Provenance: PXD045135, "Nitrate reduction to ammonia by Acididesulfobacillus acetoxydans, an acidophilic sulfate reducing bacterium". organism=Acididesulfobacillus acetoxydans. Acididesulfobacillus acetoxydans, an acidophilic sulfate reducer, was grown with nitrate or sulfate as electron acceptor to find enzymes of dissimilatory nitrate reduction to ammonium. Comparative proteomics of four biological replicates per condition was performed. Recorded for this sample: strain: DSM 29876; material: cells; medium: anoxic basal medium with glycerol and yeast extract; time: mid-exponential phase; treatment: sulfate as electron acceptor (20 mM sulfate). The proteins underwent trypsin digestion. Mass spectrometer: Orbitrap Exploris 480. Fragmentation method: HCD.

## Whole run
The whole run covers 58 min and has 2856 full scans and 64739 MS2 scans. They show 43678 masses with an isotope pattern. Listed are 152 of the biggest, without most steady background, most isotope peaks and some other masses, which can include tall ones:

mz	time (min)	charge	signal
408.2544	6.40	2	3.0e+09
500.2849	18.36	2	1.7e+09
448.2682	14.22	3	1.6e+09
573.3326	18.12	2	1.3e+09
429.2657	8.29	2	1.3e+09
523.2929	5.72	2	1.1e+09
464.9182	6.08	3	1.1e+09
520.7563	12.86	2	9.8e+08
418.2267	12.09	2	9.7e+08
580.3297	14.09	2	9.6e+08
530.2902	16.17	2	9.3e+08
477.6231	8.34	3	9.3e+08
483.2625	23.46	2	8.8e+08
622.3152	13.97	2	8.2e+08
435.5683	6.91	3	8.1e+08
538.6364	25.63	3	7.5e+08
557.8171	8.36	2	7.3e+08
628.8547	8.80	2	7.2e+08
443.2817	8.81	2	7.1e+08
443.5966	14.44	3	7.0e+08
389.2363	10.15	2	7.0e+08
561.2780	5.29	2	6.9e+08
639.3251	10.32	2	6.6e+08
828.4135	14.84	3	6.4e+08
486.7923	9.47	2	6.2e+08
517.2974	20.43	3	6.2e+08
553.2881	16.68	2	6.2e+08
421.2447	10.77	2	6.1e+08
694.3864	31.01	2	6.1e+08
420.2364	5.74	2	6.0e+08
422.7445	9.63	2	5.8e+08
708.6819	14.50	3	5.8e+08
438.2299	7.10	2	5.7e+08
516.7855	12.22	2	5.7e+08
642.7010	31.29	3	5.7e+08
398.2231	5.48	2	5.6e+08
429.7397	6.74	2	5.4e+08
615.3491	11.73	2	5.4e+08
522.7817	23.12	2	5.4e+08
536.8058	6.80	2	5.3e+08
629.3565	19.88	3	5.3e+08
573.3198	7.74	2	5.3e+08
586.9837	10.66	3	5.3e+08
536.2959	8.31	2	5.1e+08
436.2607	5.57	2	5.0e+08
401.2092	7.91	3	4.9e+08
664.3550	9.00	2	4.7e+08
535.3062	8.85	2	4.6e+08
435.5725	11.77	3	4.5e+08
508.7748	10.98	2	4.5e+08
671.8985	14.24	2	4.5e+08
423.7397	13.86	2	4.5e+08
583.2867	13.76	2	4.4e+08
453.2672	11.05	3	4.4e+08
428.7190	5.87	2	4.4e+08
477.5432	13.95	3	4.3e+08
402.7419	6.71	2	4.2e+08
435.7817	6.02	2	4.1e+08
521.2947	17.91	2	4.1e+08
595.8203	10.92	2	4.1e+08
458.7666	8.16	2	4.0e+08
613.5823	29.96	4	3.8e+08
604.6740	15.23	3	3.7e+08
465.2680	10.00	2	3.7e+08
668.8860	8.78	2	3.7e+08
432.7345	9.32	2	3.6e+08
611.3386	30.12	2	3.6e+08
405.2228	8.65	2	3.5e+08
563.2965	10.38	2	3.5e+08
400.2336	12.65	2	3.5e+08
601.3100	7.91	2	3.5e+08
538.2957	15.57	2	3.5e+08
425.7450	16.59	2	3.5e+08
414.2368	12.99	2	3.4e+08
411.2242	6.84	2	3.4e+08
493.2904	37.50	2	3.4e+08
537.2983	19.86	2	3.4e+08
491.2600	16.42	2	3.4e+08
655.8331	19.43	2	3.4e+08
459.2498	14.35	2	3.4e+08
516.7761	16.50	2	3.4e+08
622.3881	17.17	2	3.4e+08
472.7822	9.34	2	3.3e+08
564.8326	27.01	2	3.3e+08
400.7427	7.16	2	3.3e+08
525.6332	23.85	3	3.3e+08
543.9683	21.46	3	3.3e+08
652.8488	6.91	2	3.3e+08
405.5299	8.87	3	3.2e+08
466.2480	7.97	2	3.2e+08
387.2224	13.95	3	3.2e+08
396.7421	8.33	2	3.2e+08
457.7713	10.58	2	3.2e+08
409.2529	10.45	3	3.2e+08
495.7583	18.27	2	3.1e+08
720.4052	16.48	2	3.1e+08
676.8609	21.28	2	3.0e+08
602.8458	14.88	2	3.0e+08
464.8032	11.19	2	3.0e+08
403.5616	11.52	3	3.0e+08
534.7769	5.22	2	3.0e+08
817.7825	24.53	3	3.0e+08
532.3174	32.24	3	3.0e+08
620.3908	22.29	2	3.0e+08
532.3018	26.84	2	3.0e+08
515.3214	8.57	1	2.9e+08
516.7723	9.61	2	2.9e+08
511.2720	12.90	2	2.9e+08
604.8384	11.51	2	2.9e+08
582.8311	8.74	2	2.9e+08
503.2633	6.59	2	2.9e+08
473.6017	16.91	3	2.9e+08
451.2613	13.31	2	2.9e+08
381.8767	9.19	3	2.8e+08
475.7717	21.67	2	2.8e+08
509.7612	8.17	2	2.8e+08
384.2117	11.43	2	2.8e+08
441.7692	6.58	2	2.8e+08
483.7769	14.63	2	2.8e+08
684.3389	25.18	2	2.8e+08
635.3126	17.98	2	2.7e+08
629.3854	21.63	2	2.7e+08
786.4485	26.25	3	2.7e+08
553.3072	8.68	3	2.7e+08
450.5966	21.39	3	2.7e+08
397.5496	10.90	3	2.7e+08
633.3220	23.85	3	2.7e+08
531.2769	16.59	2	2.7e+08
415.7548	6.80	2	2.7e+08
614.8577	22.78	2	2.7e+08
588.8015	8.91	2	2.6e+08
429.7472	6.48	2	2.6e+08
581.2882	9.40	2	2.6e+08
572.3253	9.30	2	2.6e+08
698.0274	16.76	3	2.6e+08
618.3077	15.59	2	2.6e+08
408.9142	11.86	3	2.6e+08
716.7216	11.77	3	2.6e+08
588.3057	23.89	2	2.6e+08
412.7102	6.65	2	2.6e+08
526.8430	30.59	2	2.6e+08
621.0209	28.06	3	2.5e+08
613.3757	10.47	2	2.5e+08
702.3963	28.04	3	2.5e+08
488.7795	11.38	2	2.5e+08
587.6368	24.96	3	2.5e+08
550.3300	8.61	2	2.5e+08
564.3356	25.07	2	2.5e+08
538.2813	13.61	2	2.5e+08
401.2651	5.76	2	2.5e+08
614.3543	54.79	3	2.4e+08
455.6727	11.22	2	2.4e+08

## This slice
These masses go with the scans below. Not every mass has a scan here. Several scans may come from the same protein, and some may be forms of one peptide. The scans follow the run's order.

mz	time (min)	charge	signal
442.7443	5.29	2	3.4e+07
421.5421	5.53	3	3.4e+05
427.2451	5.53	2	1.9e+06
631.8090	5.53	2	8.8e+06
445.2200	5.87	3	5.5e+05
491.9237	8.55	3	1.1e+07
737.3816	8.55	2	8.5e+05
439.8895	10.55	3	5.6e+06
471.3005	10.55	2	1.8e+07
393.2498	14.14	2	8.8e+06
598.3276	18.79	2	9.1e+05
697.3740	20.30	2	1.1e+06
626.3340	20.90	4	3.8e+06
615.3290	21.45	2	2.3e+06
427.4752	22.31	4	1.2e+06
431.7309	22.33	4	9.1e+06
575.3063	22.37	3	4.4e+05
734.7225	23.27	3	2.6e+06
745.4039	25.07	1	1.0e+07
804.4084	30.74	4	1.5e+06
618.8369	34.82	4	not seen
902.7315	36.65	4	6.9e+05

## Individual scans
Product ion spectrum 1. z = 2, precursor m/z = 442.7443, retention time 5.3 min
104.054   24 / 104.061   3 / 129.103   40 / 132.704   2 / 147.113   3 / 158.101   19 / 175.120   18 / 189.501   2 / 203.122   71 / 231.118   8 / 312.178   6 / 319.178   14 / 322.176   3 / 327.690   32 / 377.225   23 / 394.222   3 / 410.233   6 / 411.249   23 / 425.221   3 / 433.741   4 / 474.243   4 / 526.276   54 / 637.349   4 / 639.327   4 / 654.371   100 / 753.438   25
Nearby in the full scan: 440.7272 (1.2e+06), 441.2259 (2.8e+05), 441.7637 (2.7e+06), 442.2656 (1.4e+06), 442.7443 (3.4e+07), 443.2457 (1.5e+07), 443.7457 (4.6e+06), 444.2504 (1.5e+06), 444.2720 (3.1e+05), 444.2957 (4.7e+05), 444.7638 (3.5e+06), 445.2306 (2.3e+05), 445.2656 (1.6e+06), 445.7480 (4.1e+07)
Annotation:
- y1 +R, 175.120
- y2 +H, 312.178
- y3 +V, 411.249
- y4 +D, 526.276
- y5 +K, 654.371
- y5++, 327.690
- y6 +V, 753.438
- y6++, 377.225
- b2 +MV, 231.118
- b4 +KD, 474.243
- y3-NH3, 394.222
- y5-NH3, 637.349
- y5-NH3++, 319.178
- a2, 203.122
- p-H2O++, 433.741
- M immonium, 104.054
Top candidate: MVKDVHR, 99%
Protein: DsrC-like domain (DEACI_0677, A0A8S0W1W2)

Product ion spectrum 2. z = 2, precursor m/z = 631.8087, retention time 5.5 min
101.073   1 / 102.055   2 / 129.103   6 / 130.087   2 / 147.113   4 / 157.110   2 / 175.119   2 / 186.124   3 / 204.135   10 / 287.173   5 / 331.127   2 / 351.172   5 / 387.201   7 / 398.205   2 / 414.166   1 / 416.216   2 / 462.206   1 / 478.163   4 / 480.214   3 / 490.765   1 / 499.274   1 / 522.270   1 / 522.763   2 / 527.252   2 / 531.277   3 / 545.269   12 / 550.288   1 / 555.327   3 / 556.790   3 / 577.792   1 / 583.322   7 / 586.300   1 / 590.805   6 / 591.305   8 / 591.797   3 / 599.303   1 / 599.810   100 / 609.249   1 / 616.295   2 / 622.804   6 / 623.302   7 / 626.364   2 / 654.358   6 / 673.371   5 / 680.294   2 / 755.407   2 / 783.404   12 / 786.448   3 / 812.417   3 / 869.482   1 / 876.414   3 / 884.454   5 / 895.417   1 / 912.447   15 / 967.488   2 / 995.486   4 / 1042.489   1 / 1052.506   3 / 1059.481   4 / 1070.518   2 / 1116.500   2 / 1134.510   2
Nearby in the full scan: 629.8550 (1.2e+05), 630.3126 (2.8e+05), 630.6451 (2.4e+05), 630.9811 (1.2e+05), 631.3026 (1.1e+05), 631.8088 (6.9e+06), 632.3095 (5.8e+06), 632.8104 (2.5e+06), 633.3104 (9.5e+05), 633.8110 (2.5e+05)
Annotation:
- y1 +K, 147.113
- y2 +G, 204.135
- y3 +M(+15.99), 351.172
- y4 +E, 480.214
- y6 +AE, 680.294
- y8 +PV, 876.414
- b3 +RTE, 387.201
- b5 +PV, 583.322
- b6 +A, 654.358
- b7 +E, 783.404
- b8 +E, 912.447
- b9 +M(+15.99), 1059.481
- b10 +G, 1116.500
- y1-H2O, 129.103
- y1-NH3, 130.087
- y2-H2O, 186.124
- y3-CH4SO, 287.173
- y4-CH4SO, 416.216
- y4-H2O, 462.206
- y6-CH4SO, 616.295
- y8-CH4SO, 812.417
- b8-NH3, 895.417
- b9-CH4SO, 995.486
- b10-CH4SO, 1052.506
- a5, 555.327
- a6, 626.364
- a7, 755.407
- a8, 884.454
- p-CH4SO++, 599.810
- p-H2O++, 622.804
- p-NH3++, 623.302
- E immonium, 102.055
Top candidate: RTEPVAEEM(+15.99)GK, 99%
Protein: Dihydrolipoyl dehydrogenase (DEACI_0206, A0A8S0Y4F7)

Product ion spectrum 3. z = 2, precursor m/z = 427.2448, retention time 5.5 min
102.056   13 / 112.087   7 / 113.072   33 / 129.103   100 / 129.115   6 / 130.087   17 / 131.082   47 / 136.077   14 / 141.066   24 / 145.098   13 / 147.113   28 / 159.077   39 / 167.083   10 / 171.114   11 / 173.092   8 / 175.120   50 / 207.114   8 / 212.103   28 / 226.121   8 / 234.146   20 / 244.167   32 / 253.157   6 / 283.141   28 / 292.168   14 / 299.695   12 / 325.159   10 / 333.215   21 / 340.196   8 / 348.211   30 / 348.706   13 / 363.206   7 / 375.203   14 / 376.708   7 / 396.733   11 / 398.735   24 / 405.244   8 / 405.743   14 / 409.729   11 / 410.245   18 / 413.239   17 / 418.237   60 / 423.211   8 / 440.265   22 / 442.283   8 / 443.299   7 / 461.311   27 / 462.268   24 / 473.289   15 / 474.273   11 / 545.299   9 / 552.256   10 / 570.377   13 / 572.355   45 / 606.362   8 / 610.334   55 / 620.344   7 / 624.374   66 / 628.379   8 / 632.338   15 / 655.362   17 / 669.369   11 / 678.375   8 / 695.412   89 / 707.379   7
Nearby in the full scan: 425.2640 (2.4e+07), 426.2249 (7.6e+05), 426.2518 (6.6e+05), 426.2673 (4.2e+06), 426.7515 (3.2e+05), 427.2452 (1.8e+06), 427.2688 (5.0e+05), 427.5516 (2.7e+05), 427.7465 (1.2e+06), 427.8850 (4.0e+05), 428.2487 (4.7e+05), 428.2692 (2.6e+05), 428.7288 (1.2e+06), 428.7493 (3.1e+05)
Annotation:
- y1 +K, 147.113
- y2 +S, 234.146
- y3 +V, 333.215
- y4 +K, 461.311
- y5 +Y, 624.374
- y6 +A, 695.412
- y6++, 348.211
- y7++ +T, 398.735
- b2 +GT, 159.077
- b6, 620.344
- b7 +S, 707.379
- y1-H2O, 129.103
- y1-NH3, 130.087
- y4-H2O, 443.299
- y5-H2O, 606.362
- b2-H2O, 141.066
- b3-H2O, 212.103
- a2, 131.082
- p-H2O++, 418.237
- TA-CO internal, 145.098
- TA internal, 173.092
- YK internal, 292.168
- AYK internal, 363.206
- Y immonium, 136.077
Top candidate: GTAYKVSK, 99%
Protein: Dihydrolipoyl dehydrogenase (DEACI_0206, A0A8S0Y4F7)
Further peaks fit a co-eluting peptide: ERHEPSAVAER/3 at m/z 427.55, with y1 175.120, y3 375.203, b3 423.211, y4 474.273, b4 552.256, y6 632.338

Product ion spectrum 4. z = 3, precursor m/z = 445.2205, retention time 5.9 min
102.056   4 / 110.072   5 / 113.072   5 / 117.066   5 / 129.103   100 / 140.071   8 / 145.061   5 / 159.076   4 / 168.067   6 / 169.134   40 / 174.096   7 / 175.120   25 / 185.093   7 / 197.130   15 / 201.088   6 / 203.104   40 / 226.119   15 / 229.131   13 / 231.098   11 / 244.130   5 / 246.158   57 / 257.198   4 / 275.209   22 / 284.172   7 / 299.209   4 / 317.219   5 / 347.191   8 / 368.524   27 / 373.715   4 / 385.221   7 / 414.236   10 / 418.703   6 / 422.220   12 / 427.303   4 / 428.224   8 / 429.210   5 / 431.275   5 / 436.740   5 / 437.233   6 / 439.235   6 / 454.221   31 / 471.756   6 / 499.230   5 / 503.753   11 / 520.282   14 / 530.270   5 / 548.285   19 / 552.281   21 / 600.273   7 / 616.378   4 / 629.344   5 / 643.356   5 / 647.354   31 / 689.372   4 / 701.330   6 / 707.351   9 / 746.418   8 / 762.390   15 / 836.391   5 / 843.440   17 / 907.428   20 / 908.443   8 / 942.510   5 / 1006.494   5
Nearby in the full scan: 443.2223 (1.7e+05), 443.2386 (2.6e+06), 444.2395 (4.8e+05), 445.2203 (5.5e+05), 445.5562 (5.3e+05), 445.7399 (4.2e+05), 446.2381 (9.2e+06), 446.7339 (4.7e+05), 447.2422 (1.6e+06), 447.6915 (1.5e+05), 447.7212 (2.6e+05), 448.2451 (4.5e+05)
Annotation:
- y1 +R, 175.120
- y2 +A, 246.158
- y4 +GK, 431.275
- y6 +EM(+15.99), 707.351
- y7 +E, 836.391
- y7++, 418.703
- y8 +A, 907.428
- y8++, 454.221
- y9 +V, 1006.494
- y9++, 503.753
- y10++ +P, 552.281
- y10+++, 368.524
- b2 +TE, 231.098
- y2-NH3, 229.131
- y6-CH4SO, 643.356
- y8-CH4SO, 843.440
- y8-CH4SO++, 422.220
- y9-CH4SO, 942.510
- y9-CH4SO++, 471.756
- y10-CH4SO++, 520.282
- a2, 203.104
- E immonium, 102.056
Top candidate: TEPVAEEM(+15.99)GKAR, 99%
Protein: Dihydrolipoyl dehydrogenase (DEACI_0206, A0A8S0Y4F7)

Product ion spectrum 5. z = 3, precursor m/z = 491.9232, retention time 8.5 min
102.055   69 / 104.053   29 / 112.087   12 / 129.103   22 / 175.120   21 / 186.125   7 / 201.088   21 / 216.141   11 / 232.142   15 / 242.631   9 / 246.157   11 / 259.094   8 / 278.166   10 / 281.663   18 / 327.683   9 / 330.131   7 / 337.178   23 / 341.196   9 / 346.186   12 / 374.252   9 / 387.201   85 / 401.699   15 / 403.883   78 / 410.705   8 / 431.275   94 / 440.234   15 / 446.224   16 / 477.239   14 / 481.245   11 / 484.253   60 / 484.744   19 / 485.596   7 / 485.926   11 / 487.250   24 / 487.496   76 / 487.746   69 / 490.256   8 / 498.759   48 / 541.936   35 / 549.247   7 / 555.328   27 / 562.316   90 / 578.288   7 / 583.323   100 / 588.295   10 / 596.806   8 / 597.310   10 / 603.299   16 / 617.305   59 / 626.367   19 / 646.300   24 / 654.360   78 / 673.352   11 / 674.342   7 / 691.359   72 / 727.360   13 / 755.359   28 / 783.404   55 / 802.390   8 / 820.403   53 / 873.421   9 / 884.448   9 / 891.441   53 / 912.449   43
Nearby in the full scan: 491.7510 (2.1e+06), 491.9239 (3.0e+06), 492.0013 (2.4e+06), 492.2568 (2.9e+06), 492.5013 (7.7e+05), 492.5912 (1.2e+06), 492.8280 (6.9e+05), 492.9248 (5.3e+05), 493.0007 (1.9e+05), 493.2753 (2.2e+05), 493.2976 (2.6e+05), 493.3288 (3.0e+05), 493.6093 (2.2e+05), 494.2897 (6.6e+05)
Against scan 4, the neutral mass is about 140.11 Da heavier. Recurring here: that scan's y1, y2 and y4.
Annotation:
- y1 +R, 175.120
- y2 +A, 246.157
- y3 +K, 374.252
- y4 +G, 431.275
- y4++, 216.141
- y5 +M, 562.316
- y5++, 281.663
- y6 +E, 691.359
- y6++, 346.186
- y7 +E, 820.403
- y7++, 410.705
- y8 +A, 891.441
- y8++, 446.224
- b3 +RTE, 387.201
- b4 +P, 484.253
- b4++, 242.631
- b5 +V, 583.323
- b6 +A, 654.360
- b6++, 327.683
- b7 +E, 783.404
- b8 +E, 912.449
- y6-H2O, 673.352
- y6-H2O++, 337.178
- y7-H2O, 802.390
- y7-H2O++, 401.699
- y9-NH3++, 487.250
- a5, 555.328
- a6, 626.367
- a8, 884.448
- GK internal, 186.125
- AE internal, 201.088
- EE internal, 259.094
- AEE internal, 330.131
- E immonium, 102.055
- M immonium, 104.053
- R-NH3 immonium, 112.087
Top candidate: RTEPVAEEMGKAR, 99%
Protein: Dihydrolipoyl dehydrogenase (DEACI_0206, A0A8S0Y4F7)

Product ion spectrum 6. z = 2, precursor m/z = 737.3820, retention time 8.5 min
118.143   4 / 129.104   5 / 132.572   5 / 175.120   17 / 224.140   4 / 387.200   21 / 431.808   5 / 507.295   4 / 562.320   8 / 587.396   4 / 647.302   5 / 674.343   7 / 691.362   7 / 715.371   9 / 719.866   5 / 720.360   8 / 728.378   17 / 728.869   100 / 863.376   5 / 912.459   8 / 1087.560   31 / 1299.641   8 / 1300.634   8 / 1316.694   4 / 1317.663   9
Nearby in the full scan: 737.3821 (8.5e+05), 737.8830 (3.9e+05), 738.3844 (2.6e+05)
Same neutral mass as scan 5, at another charge and at about the same time. Shared peaks include scan 5's b3, b8, y1, y5 and y6.
Annotation:
- y1 +R, 175.120
- y5, 562.320
- y6 +E, 691.362
- y10, 1087.560
- y12 +TE, 1317.663
- b3 +RTE, 387.200
- b8, 912.459
- b12, 1299.641
- y6-NH3, 674.343
- y12-NH3, 1300.634
- p-H2O++, 728.378
- p-NH3++, 728.869
Top candidate: RTEPVAEEMGKAR, 90%
Protein: Dihydrolipoyl dehydrogenase (DEACI_0206, A0A8S0Y4F7)

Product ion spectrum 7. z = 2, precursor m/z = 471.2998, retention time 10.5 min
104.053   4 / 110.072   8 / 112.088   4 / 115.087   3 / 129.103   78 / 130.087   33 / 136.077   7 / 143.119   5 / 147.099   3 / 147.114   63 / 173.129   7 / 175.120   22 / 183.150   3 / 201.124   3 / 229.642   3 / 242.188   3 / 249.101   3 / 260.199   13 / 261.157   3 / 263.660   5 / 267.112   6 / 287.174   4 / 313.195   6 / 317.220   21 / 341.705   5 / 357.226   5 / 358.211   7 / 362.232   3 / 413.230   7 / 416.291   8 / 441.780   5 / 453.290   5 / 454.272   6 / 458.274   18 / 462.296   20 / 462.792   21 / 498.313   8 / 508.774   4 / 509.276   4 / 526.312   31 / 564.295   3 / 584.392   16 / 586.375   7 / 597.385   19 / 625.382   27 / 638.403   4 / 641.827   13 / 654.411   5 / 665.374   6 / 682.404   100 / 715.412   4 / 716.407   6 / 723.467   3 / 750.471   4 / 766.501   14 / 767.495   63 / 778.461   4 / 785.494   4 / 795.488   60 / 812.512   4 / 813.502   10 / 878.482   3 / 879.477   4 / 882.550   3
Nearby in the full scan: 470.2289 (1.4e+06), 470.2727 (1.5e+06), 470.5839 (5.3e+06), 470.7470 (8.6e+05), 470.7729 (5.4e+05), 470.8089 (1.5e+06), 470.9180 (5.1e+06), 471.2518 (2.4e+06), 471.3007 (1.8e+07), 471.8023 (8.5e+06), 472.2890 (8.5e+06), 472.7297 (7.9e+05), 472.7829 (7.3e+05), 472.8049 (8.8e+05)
Annotation:
- y1 +K, 147.114
- y2 +L, 260.199
- y3 +G, 317.220
- y4 +V, 416.291
- y8, 785.494
- b4, 413.230
- b5 +L, 526.312
- b5++, 263.660
- b6 +V, 625.382
- b6++, 313.195
- b7 +G, 682.404
- b7++, 341.705
- b8 +L, 795.488
- y1-H2O, 129.103
- y1-NH3, 130.087
- y2-H2O, 242.188
- b7-NH3, 665.374
- b8-NH3, 778.461
- a6, 597.385
- a7, 654.411
- a8, 767.495
- p-H2O++, 462.296
- p-NH3++, 462.792
- R-NH3 immonium, 112.088
Top candidate: RAQGLVGLK, 99%
Protein: DUF2889 domain-containing protein (DEACI_0429, A0A8S0X357)
Further peaks fit a co-eluting peptide: KHEHYEKPSVR/3 at m/z 470.58, with y1 175.120, y4 458.274, y5 586.375, y6 715.412, y7 878.482

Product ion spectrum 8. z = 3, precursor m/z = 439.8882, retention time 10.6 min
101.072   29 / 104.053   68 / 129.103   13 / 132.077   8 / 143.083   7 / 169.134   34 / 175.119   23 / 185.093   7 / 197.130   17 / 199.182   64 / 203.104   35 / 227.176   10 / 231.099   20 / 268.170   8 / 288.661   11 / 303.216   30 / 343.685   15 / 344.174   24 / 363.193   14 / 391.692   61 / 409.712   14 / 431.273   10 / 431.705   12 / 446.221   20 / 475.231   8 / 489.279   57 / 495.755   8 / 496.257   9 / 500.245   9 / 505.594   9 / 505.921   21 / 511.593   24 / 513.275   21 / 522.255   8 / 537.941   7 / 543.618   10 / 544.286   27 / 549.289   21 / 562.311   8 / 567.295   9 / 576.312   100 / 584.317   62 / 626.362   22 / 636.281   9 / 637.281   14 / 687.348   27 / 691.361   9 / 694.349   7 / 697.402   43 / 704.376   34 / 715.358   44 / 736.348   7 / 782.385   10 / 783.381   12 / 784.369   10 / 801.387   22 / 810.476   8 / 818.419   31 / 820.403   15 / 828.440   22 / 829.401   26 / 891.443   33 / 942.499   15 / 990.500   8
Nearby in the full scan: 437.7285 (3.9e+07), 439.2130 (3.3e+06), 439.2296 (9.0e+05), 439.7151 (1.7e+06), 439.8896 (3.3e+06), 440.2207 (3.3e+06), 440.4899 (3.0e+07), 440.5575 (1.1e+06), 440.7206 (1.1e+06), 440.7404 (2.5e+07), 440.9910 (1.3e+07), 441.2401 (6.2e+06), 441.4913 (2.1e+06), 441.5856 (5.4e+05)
Compared with scan 4, the neutral mass is about 16.00 Da lighter. The peaks in common include that scan's b2, y1 and y4. Moved by the same mass, divided by the ion's charge: that scan's y6 to 691.361, y7 to 820.403, y8 to 891.443, y8++ to 446.221, y9 to 990.500.
Annotation:
- y1 +R, 175.119
- y4 +GKA, 431.273
- y5 +M, 562.311
- y6 +E, 691.361
- y7 +E, 820.403
- y8 +A, 891.443
- y8++, 446.221
- y9 +V, 990.500
- y9++, 495.755
- y10++ +P, 544.286
- y10+++, 363.193
- b2 +TE, 231.099
- a2, 203.104
- M immonium, 104.053
- y9++ isotope, 496.257
Top candidate: TEPVAEEMGKAR, 99%
Protein: Dihydrolipoyl dehydrogenase (DEACI_0206, A0A8S0Y4F7)

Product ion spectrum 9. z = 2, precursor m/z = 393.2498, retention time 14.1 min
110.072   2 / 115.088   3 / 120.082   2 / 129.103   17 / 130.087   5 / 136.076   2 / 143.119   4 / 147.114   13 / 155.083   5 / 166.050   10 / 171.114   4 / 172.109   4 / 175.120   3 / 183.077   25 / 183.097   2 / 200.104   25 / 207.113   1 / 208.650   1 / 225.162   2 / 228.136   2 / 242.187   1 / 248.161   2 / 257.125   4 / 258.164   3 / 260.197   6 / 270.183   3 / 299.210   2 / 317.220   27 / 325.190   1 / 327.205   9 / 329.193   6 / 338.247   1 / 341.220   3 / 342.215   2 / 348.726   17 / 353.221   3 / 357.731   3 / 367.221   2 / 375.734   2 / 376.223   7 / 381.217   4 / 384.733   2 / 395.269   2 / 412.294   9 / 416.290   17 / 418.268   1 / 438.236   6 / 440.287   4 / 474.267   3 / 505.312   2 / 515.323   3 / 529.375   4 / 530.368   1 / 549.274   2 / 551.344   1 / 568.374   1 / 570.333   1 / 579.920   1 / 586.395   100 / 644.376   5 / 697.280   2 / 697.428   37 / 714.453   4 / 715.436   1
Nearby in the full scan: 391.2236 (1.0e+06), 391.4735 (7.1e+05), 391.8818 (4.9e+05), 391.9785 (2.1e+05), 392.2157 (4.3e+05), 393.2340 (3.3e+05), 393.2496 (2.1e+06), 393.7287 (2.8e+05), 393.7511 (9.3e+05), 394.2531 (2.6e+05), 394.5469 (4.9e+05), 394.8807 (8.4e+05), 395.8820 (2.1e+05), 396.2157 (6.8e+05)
Against scan 7, this peptide measures about 156.10 Da lighter. Shared peaks include that scan's y1, y2, y3 and y4. Shifted by that mass: that scan's b4 to 257.125 (b3 here).
Annotation:
- y1 +K, 147.114
- y2 +L, 260.197
- y3 +G, 317.220
- y4 +V, 416.290
- y4++, 208.650
- y5 +L, 529.375
- y6 +G, 586.395
- y7 +Q, 714.453
- y7++, 357.731
- b2 +AQ, 200.104
- b3 +G, 257.125
- y1-H2O, 129.103
- y1-NH3, 130.087
- y2-H2O, 242.187
- y3-H2O, 299.210
- y7-NH3, 697.428
- b2-NH3, 183.077
- a2, 172.109
- p-NH3++, 384.733
- GL-CO internal, 143.119
- GL internal, 171.114
- GLV internal, 270.183
- GLVG internal, 327.205
Top candidate: AQGLVGLK, 99%
Protein: DUF2889 domain-containing protein (DEACI_0429, A0A8S0X357)

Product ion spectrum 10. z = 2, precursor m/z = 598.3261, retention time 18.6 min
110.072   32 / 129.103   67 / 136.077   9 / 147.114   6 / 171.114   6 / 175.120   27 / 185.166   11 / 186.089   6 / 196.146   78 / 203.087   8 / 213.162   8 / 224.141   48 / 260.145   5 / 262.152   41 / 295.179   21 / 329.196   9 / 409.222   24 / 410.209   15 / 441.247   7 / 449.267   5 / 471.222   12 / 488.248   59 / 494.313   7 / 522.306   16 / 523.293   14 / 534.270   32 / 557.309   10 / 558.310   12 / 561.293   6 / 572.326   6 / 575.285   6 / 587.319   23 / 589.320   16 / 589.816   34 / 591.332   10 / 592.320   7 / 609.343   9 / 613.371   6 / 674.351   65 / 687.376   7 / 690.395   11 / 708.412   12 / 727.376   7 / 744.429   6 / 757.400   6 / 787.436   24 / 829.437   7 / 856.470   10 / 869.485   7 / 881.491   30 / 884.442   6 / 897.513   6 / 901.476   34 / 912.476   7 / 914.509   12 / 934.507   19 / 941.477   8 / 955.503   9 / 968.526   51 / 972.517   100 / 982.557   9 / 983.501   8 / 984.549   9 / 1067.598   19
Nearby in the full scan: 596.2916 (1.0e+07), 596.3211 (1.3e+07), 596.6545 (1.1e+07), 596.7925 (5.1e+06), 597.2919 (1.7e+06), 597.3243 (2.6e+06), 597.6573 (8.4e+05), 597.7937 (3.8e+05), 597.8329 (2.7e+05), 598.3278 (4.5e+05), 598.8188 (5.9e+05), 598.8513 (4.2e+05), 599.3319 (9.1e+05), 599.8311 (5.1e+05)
Annotation: no ion series assigned
Top candidate: not identified

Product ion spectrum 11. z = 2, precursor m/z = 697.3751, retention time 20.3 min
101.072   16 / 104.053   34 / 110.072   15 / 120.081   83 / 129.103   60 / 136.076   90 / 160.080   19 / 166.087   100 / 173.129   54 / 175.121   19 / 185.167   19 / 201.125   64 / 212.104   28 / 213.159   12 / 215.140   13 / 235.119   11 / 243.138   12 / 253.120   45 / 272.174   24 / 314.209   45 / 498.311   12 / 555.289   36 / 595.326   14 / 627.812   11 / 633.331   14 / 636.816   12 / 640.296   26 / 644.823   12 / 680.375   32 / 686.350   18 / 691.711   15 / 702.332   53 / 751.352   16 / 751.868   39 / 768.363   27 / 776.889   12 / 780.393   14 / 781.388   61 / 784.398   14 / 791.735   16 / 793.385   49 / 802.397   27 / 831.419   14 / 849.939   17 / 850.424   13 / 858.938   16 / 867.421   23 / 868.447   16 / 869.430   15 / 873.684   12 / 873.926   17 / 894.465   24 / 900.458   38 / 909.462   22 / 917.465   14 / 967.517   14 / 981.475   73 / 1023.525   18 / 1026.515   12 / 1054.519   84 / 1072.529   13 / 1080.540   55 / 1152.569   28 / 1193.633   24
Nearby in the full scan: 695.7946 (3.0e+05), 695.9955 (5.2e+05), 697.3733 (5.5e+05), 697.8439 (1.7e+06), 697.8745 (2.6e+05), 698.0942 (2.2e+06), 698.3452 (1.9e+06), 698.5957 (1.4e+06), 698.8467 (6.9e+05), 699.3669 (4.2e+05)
Annotation:
- y5, 640.296
- y6 +Q, 768.363
- y7 +V, 867.421
- y8 +N, 981.475
- y9 +V, 1080.540
- y10 +I, 1193.633
- b2 +SI, 201.125
- b3 +I, 314.209
- y1-H2O, 129.103
- a2, 173.129
- Q immonium, 101.072
- Y immonium, 136.076
Top candidate: SIIVNVQSQDYK, 99%
Protein: DUF2889 domain-containing protein (DEACI_0429, A0A8S0X357)

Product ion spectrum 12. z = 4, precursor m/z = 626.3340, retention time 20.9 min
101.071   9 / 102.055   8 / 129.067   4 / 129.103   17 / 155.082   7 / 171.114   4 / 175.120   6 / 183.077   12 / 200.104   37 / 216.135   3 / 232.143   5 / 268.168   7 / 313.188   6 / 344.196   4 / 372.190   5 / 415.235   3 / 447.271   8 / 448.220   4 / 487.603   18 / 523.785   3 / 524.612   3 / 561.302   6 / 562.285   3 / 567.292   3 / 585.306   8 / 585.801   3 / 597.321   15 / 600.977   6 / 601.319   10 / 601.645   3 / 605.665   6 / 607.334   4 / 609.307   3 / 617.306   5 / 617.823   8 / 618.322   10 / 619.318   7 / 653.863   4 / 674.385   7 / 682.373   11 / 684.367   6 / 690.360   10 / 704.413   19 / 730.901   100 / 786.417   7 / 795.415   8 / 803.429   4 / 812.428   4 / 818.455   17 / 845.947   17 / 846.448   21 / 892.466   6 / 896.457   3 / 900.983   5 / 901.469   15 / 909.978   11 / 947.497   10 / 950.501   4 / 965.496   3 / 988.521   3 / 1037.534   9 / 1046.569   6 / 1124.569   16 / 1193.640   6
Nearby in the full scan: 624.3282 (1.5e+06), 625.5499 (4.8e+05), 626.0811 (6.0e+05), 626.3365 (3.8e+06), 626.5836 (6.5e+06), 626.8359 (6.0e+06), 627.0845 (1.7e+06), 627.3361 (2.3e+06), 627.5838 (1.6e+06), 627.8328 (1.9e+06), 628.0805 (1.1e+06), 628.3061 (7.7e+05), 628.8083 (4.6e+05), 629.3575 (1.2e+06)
Annotation:
- y1 +R, 175.120
- y2 +G, 232.143
- y4 +KS, 447.271
- y6 +GD, 619.318
- y7 +A, 690.360
- y8 +K, 818.455
- y9 +E, 947.497
- y10 +V, 1046.569
- y10++, 523.785
- y11 +F, 1193.640
- y11++, 597.321
- y12++ +I, 653.863
- y13++ +G, 682.373
- y14++ +P, 730.901
- y14+++, 487.603
- y15++ +E, 795.415
- y16++ +T, 845.947
- y17++ +Q, 909.978
- b2 +AQ, 200.104
- b3 +L, 313.188
- b7, 585.306
- b8 +V, 684.367
- b9 +Q, 812.428
- y15-H2O++, 786.417
- y17-H2O++, 900.983
- y17-NH3++, 901.469
- y18-H2O++, 950.501
- b2-NH3, 183.077
- b7-H2O, 567.292
- b10-NH3, 896.457
- GA internal, 129.067
- PG internal, 155.082
- LG internal, 171.114
- PGI internal, 268.168
- SGVQ internal, 372.190
- PGIF internal, 415.235
- Q immonium, 101.071
- E immonium, 102.055
- y16++ isotope, 846.448
Top candidate: AQLGASGVQTEPGIFVEKAGDKSGR, 99%
Protein: Dihydrolipoyl dehydrogenase (DEACI_0206, A0A8S0Y4F7)
Further peaks fit a co-eluting peptide: KSSFELLSEGR/2 at m/z 626.83, with b2 216.135, y4 448.220, y5 561.302, y6 674.385, y7 803.429, y9 1037.534, y10 1124.569

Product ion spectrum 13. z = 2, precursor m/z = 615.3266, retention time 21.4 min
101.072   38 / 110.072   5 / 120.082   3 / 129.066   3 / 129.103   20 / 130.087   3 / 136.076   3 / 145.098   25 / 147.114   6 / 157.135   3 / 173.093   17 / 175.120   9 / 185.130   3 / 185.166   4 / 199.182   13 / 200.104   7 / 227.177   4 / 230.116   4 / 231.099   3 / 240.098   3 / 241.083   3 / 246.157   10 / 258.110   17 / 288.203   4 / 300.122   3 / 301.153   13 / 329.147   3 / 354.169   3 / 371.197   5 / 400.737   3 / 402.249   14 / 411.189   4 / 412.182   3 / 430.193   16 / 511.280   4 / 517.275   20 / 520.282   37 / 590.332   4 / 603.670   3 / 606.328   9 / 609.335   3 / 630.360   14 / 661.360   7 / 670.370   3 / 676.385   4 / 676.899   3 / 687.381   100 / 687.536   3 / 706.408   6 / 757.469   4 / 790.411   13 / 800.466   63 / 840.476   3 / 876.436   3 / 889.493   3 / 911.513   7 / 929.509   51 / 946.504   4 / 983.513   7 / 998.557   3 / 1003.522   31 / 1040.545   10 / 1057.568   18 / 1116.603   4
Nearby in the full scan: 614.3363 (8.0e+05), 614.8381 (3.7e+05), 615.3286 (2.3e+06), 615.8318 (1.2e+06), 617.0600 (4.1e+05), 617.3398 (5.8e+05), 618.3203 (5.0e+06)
Annotation:
- y1 +R, 175.120
- y2 +I, 288.203
- y3 +N, 402.249
- y4 +D, 517.275
- y5 +L, 630.360
- y6 +G, 687.381
- y7 +L, 800.466
- y7++, 400.737
- y8 +E, 929.509
- y9 +Q, 1057.568
- b2 +TA, 173.093
- b3 +Q, 301.153
- b4 +E, 430.193
- y9-NH3, 1040.545
- y9-H2O++, 520.282
- b4-H2O, 412.182
- a2, 145.098
- p-H2O++, 606.328
- AQ internal, 200.104
- QE-CO internal, 230.116
- QE-H2O internal, 240.098
- QE internal, 258.110
- AQE internal, 329.147
- QEL internal, 371.197
- Q immonium, 101.072
Top candidate: TAQELGLDNIR, 90%
Protein: Glycosyl transferase group 1 (DEACI_0250, A0A8S0WKU7)

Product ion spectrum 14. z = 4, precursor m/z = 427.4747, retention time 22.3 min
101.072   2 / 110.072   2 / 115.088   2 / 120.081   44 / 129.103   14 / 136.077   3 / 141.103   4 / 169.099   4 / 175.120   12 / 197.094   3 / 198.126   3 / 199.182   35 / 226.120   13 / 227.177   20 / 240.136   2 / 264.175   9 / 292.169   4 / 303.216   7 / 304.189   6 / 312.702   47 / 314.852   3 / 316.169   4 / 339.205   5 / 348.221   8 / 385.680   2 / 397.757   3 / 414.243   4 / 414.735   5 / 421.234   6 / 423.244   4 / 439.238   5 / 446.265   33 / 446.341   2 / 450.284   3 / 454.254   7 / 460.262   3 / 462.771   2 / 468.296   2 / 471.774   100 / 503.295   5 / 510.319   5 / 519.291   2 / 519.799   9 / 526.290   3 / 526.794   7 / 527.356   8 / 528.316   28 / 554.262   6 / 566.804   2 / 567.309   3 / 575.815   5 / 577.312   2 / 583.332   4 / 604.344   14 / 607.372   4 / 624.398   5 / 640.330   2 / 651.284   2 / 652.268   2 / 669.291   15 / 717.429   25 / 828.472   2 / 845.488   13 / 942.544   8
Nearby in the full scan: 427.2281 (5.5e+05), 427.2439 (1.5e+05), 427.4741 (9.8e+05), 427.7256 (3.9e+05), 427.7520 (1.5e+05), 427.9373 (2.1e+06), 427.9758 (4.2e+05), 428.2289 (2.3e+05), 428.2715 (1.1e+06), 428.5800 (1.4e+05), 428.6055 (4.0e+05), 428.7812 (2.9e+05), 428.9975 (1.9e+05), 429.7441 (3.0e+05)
Annotation:
- y1 +R, 175.120
- y4++ +PVR, 264.175
- y5 +P, 624.398
- y5++, 312.702
- y6++ +A, 348.221
- y7++ +V, 397.757
- y8++ +N(-17.03), 446.265
- y9++ +F, 519.799
- y10++ +D, 577.312
- b2 +KY, 292.169
- b3 +F, 439.238
- b4 +D, 554.262
- b5 +D, 669.291
- y4-NH3, 510.319
- y5-NH3, 607.372
- y5-NH3++, 304.189
- b5-H2O, 651.284
- b5-NH3, 652.268
- PPVR internal, 450.284
- F immonium, 120.081
- Y immonium, 136.077
Top candidate: KYFDDFN(-17.03)VAPPVRR, 75% or another sequence or form, 25%
Protein: DsrC-like domain (DEACI_0677, A0A8S0W1W2), if the peptide is right

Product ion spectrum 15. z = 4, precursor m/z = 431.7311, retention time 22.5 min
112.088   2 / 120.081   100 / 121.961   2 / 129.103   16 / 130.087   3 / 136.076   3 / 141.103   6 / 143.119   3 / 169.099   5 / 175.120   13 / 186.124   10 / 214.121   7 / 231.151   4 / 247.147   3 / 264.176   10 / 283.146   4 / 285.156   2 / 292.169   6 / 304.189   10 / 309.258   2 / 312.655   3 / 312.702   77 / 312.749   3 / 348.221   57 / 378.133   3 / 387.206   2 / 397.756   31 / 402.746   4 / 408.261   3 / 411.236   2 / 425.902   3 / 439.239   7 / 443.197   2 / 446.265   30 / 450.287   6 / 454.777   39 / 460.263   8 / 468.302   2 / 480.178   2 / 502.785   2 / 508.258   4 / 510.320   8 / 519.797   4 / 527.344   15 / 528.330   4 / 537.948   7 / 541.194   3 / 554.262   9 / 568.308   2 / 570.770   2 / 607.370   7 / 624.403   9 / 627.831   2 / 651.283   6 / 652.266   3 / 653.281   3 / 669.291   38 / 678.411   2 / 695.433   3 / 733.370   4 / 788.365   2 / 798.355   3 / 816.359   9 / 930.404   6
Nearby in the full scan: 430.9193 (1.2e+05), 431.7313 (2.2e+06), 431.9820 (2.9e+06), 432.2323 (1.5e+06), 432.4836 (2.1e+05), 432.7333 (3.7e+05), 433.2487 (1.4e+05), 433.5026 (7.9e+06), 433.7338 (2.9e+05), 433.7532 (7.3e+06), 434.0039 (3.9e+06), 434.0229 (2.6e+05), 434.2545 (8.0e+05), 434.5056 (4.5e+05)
Annotation:
- y1 +R, 175.120
- y4 +PVR, 527.344
- y4++, 264.176
- y5 +P, 624.403
- y5++, 312.702
- y6 +A, 695.433
- y6++, 348.221
- y7++ +V, 397.756
- y8++ +N, 454.777
- b2 +KY, 292.169
- b3 +F, 439.239
- b4 +D, 554.262
- b5 +D, 669.291
- b6 +F, 816.359
- b7 +N, 930.404
- y4-NH3, 510.320
- y5-NH3, 607.370
- y5-NH3++, 304.189
- y6-NH3, 678.411
- y8-NH3++, 446.265
- y9-NH3++, 519.797
- b5-H2O, 651.283
- b5-NH3, 652.266
- b6-H2O, 798.355
- a6, 788.365
- AP-CO internal, 141.103
- AP internal, 169.099
- NV-CO internal, 186.124
- NV internal, 214.121
- NVA internal, 285.156
- FDD internal, 378.133
- PPVR internal, 450.287
- YFDD internal, 541.194
- R-NH3 immonium, 112.088
- F immonium, 120.081
- Y immonium, 136.076
Top candidate: KYFDDFNVAPPVRR, 99%
Protein: DsrC-like domain (DEACI_0677, A0A8S0W1W2)

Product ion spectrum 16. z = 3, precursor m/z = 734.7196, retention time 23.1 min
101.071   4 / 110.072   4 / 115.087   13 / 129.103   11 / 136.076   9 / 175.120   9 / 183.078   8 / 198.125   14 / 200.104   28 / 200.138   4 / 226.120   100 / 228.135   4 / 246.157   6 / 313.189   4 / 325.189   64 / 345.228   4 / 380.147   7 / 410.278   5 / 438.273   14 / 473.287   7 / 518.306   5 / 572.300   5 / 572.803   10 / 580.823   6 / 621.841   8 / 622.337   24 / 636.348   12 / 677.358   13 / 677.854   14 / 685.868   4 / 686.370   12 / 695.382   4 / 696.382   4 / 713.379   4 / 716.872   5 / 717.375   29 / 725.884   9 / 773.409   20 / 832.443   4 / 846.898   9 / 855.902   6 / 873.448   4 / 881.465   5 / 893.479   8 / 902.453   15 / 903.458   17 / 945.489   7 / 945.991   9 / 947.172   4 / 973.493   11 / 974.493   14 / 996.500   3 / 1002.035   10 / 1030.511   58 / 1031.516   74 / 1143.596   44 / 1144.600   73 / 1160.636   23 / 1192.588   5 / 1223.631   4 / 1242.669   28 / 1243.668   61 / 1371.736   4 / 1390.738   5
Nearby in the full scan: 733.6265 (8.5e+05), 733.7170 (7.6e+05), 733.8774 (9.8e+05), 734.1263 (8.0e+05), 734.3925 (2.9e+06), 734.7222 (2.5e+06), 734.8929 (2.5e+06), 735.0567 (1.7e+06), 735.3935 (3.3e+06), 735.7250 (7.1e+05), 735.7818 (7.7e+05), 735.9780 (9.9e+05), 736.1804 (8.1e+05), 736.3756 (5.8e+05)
Compared with scan 12, this peptide measures about 300.17 Da lighter. The peaks in common include that scan's b2 and b3. Moved by the same mass, divided by the ion's charge: that scan's y11 to 893.479 (y8 here), y14++ to 580.823 (y11++ here).
Annotation:
- y8, 893.479
- y11 +PGI, 1160.636
- y11++, 580.823
- y13 +TE, 1390.738
- y17++, 881.465
- y19++ +GA, 945.489
- y20++ +L, 1002.035
- b2 +AQ, 200.104
- b3 +L, 313.189
- y1-H2O, 129.103
- b2-NH3, 183.078
- Q immonium, 101.071
- y19++ isotope, 945.991
Top candidate: AQLGASGVQTEPGIFVEKAGDK, 90%
Protein: Dihydrolipoyl dehydrogenase (DEACI_0206, A0A8S0Y4F7)

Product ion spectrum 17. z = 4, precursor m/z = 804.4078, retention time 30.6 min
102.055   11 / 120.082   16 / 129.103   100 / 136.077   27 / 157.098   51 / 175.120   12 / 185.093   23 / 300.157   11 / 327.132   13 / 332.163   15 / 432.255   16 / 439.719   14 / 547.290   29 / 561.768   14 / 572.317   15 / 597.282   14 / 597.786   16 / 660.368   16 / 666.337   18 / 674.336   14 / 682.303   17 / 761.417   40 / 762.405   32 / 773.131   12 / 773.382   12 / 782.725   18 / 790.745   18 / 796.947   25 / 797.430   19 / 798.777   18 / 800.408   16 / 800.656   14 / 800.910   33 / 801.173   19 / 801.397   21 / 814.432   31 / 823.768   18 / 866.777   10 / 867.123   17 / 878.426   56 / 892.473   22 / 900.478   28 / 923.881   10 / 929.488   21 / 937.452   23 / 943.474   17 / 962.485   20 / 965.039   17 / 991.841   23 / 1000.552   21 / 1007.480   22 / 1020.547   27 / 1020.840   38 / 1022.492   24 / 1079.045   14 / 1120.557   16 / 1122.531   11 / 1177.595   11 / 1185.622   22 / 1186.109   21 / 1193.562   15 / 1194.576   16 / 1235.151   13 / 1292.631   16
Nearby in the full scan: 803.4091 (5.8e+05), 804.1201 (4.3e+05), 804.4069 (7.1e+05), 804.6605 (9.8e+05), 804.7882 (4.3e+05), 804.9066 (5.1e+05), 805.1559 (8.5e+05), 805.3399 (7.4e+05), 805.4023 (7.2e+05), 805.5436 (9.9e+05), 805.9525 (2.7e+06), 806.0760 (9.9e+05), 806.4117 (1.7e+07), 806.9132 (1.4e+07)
Annotation:
- y5, 572.317
- y9, 929.488
- b2 +GV, 157.098
- b19++, 1022.492
- a2, 129.103
- E immonium, 102.055
Top candidate: GVSSGETEVSEQELRVIDQELGSNVGDRKP, 60% or another sequence or form, 40%
Protein: Glycosyl transferase group 1 (DEACI_0250, A0A8S0WKU7), if the peptide is right

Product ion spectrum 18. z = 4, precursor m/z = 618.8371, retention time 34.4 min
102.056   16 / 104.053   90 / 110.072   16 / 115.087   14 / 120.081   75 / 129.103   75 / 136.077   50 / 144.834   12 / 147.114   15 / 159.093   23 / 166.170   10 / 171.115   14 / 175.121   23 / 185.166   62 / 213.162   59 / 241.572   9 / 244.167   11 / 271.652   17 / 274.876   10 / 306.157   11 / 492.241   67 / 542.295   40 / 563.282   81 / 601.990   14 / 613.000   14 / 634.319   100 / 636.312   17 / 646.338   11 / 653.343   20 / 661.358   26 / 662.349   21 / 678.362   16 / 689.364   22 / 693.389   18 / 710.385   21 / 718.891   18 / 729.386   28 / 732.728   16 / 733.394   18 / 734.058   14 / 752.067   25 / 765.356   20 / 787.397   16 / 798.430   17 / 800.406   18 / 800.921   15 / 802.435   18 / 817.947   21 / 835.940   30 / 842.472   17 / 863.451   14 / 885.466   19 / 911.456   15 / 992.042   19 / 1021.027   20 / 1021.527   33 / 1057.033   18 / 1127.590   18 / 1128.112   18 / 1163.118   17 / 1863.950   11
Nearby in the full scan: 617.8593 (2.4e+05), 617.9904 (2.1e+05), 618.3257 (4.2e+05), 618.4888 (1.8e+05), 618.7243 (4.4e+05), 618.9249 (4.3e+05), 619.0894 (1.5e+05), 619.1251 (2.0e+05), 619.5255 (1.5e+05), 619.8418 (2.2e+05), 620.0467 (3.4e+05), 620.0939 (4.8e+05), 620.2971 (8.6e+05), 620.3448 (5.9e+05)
Annotation:
- y1 +K, 147.114
- y6, 542.295
- y6++, 271.652
- y7 +F, 689.364
- b11++, 662.349
- b12++ +I, 718.891
- b14++ +YA, 835.940
- y1-H2O, 129.103
- b11-H2O++, 653.343
- M immonium, 104.053
- H immonium, 110.072
- F immonium, 120.081
- Y immonium, 136.077
Top candidate: MVKDVHRDLQTIYALFPSGPGK, 90%
Protein: DsrC-like domain (DEACI_0677, A0A8S0W1W2)
Further peaks fit a co-eluting peptide: IVVAYDKTGKPITTHDLEVDGAMAAWMR/5 at m/z 618.52, with y1 175.121, b2 213.162, y3 492.241, y4 563.282, y5 634.319, b6 661.358, y6 765.356

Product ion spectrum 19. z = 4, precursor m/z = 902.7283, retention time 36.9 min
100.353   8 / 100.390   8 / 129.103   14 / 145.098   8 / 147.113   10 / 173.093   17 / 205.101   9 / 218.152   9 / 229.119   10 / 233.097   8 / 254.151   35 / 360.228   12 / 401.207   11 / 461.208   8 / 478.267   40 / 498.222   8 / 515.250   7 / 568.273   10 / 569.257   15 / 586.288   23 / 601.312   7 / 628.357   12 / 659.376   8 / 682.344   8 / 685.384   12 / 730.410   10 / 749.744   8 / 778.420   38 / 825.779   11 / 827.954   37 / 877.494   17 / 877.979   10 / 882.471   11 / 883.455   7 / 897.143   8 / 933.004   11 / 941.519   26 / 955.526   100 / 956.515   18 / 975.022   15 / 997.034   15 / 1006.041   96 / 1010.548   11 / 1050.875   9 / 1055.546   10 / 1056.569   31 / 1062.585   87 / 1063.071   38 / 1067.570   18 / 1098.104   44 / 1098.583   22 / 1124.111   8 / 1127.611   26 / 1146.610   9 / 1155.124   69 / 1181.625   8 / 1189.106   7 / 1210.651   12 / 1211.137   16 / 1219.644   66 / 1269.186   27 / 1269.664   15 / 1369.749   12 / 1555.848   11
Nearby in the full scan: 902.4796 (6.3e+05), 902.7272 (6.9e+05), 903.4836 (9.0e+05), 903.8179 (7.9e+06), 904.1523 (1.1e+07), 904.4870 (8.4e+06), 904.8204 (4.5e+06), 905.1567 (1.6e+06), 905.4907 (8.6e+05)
Annotation: no ion series assigned
Top candidate: not identified

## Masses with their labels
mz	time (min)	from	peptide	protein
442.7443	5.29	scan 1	MVKDVHR	DsrC-like domain (A0A8S0W1W2)
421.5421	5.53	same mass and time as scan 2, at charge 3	RTEPVAEEM(+15.99)GK	Dihydrolipoyl dehydrogenase (A0A8S0Y4F7)
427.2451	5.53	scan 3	GTAYKVSK	Dihydrolipoyl dehydrogenase (A0A8S0Y4F7)
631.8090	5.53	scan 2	RTEPVAEEM(+15.99)GK	Dihydrolipoyl dehydrogenase (A0A8S0Y4F7)
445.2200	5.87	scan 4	TEPVAEEM(+15.99)GKAR	Dihydrolipoyl dehydrogenase (A0A8S0Y4F7)
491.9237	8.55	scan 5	RTEPVAEEMGKAR	Dihydrolipoyl dehydrogenase (A0A8S0Y4F7)
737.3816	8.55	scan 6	RTEPVAEEMGKAR	Dihydrolipoyl dehydrogenase (A0A8S0Y4F7)
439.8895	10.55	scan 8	TEPVAEEMGKAR	Dihydrolipoyl dehydrogenase (A0A8S0Y4F7)
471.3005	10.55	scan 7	RAQGLVGLK	DUF2889 domain-containing protein (A0A8S0X357)
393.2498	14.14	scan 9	AQGLVGLK	DUF2889 domain-containing protein (A0A8S0X357)
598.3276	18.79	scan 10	unknown	-
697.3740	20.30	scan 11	SIIVNVQSQDYK	DUF2889 domain-containing protein (A0A8S0X357)
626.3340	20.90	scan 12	AQLGASGVQTEPGIFVEKAGDKSGR	Dihydrolipoyl dehydrogenase (A0A8S0Y4F7)
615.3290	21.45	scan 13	TAQELGLDNIR	Glycosyl transferase group 1 (A0A8S0WKU7)
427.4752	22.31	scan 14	KYFDDFN(-17.03)VAPPVRR (uncertain)	DsrC-like domain (A0A8S0W1W2), if the peptide is right
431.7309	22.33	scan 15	KYFDDFNVAPPVRR	DsrC-like domain (A0A8S0W1W2)
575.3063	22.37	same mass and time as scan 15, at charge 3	KYFDDFNVAPPVRR	DsrC-like domain (A0A8S0W1W2)
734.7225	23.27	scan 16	AQLGASGVQTEPGIFVEKAGDK	Dihydrolipoyl dehydrogenase (A0A8S0Y4F7)
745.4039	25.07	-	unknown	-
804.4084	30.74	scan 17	GVSSGETEVSEQELRVIDQELGSNVGDRKP (uncertain)	Glycosyl transferase group 1 (A0A8S0WKU7), if the peptide is right
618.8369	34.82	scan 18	MVKDVHRDLQTIYALFPSGPGK	DsrC-like domain (A0A8S0W1W2)
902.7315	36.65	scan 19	unknown	-

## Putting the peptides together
- Scans 1, 15 and 18: 3 peptides of DsrC-like domain (DEACI_0677, A0A8S0W1W2). These scans cover residues 54-89 of its 104 residues. Scan 14 may belong here too.
- Scans 2, 3, 4, 5, 6, 8, 12 and 16: 6 peptides of Dihydrolipoyl dehydrogenase (DEACI_0206, A0A8S0Y4F7). These scans cover residues 135-159, 174-186 and 425-432 of its 520 residues.
- Scans 7, 9 and 11: 3 peptides of DUF2889 domain-containing protein (DEACI_0429, A0A8S0X357). These scans cover residues 7-18 and 67-75 of its 145 residues.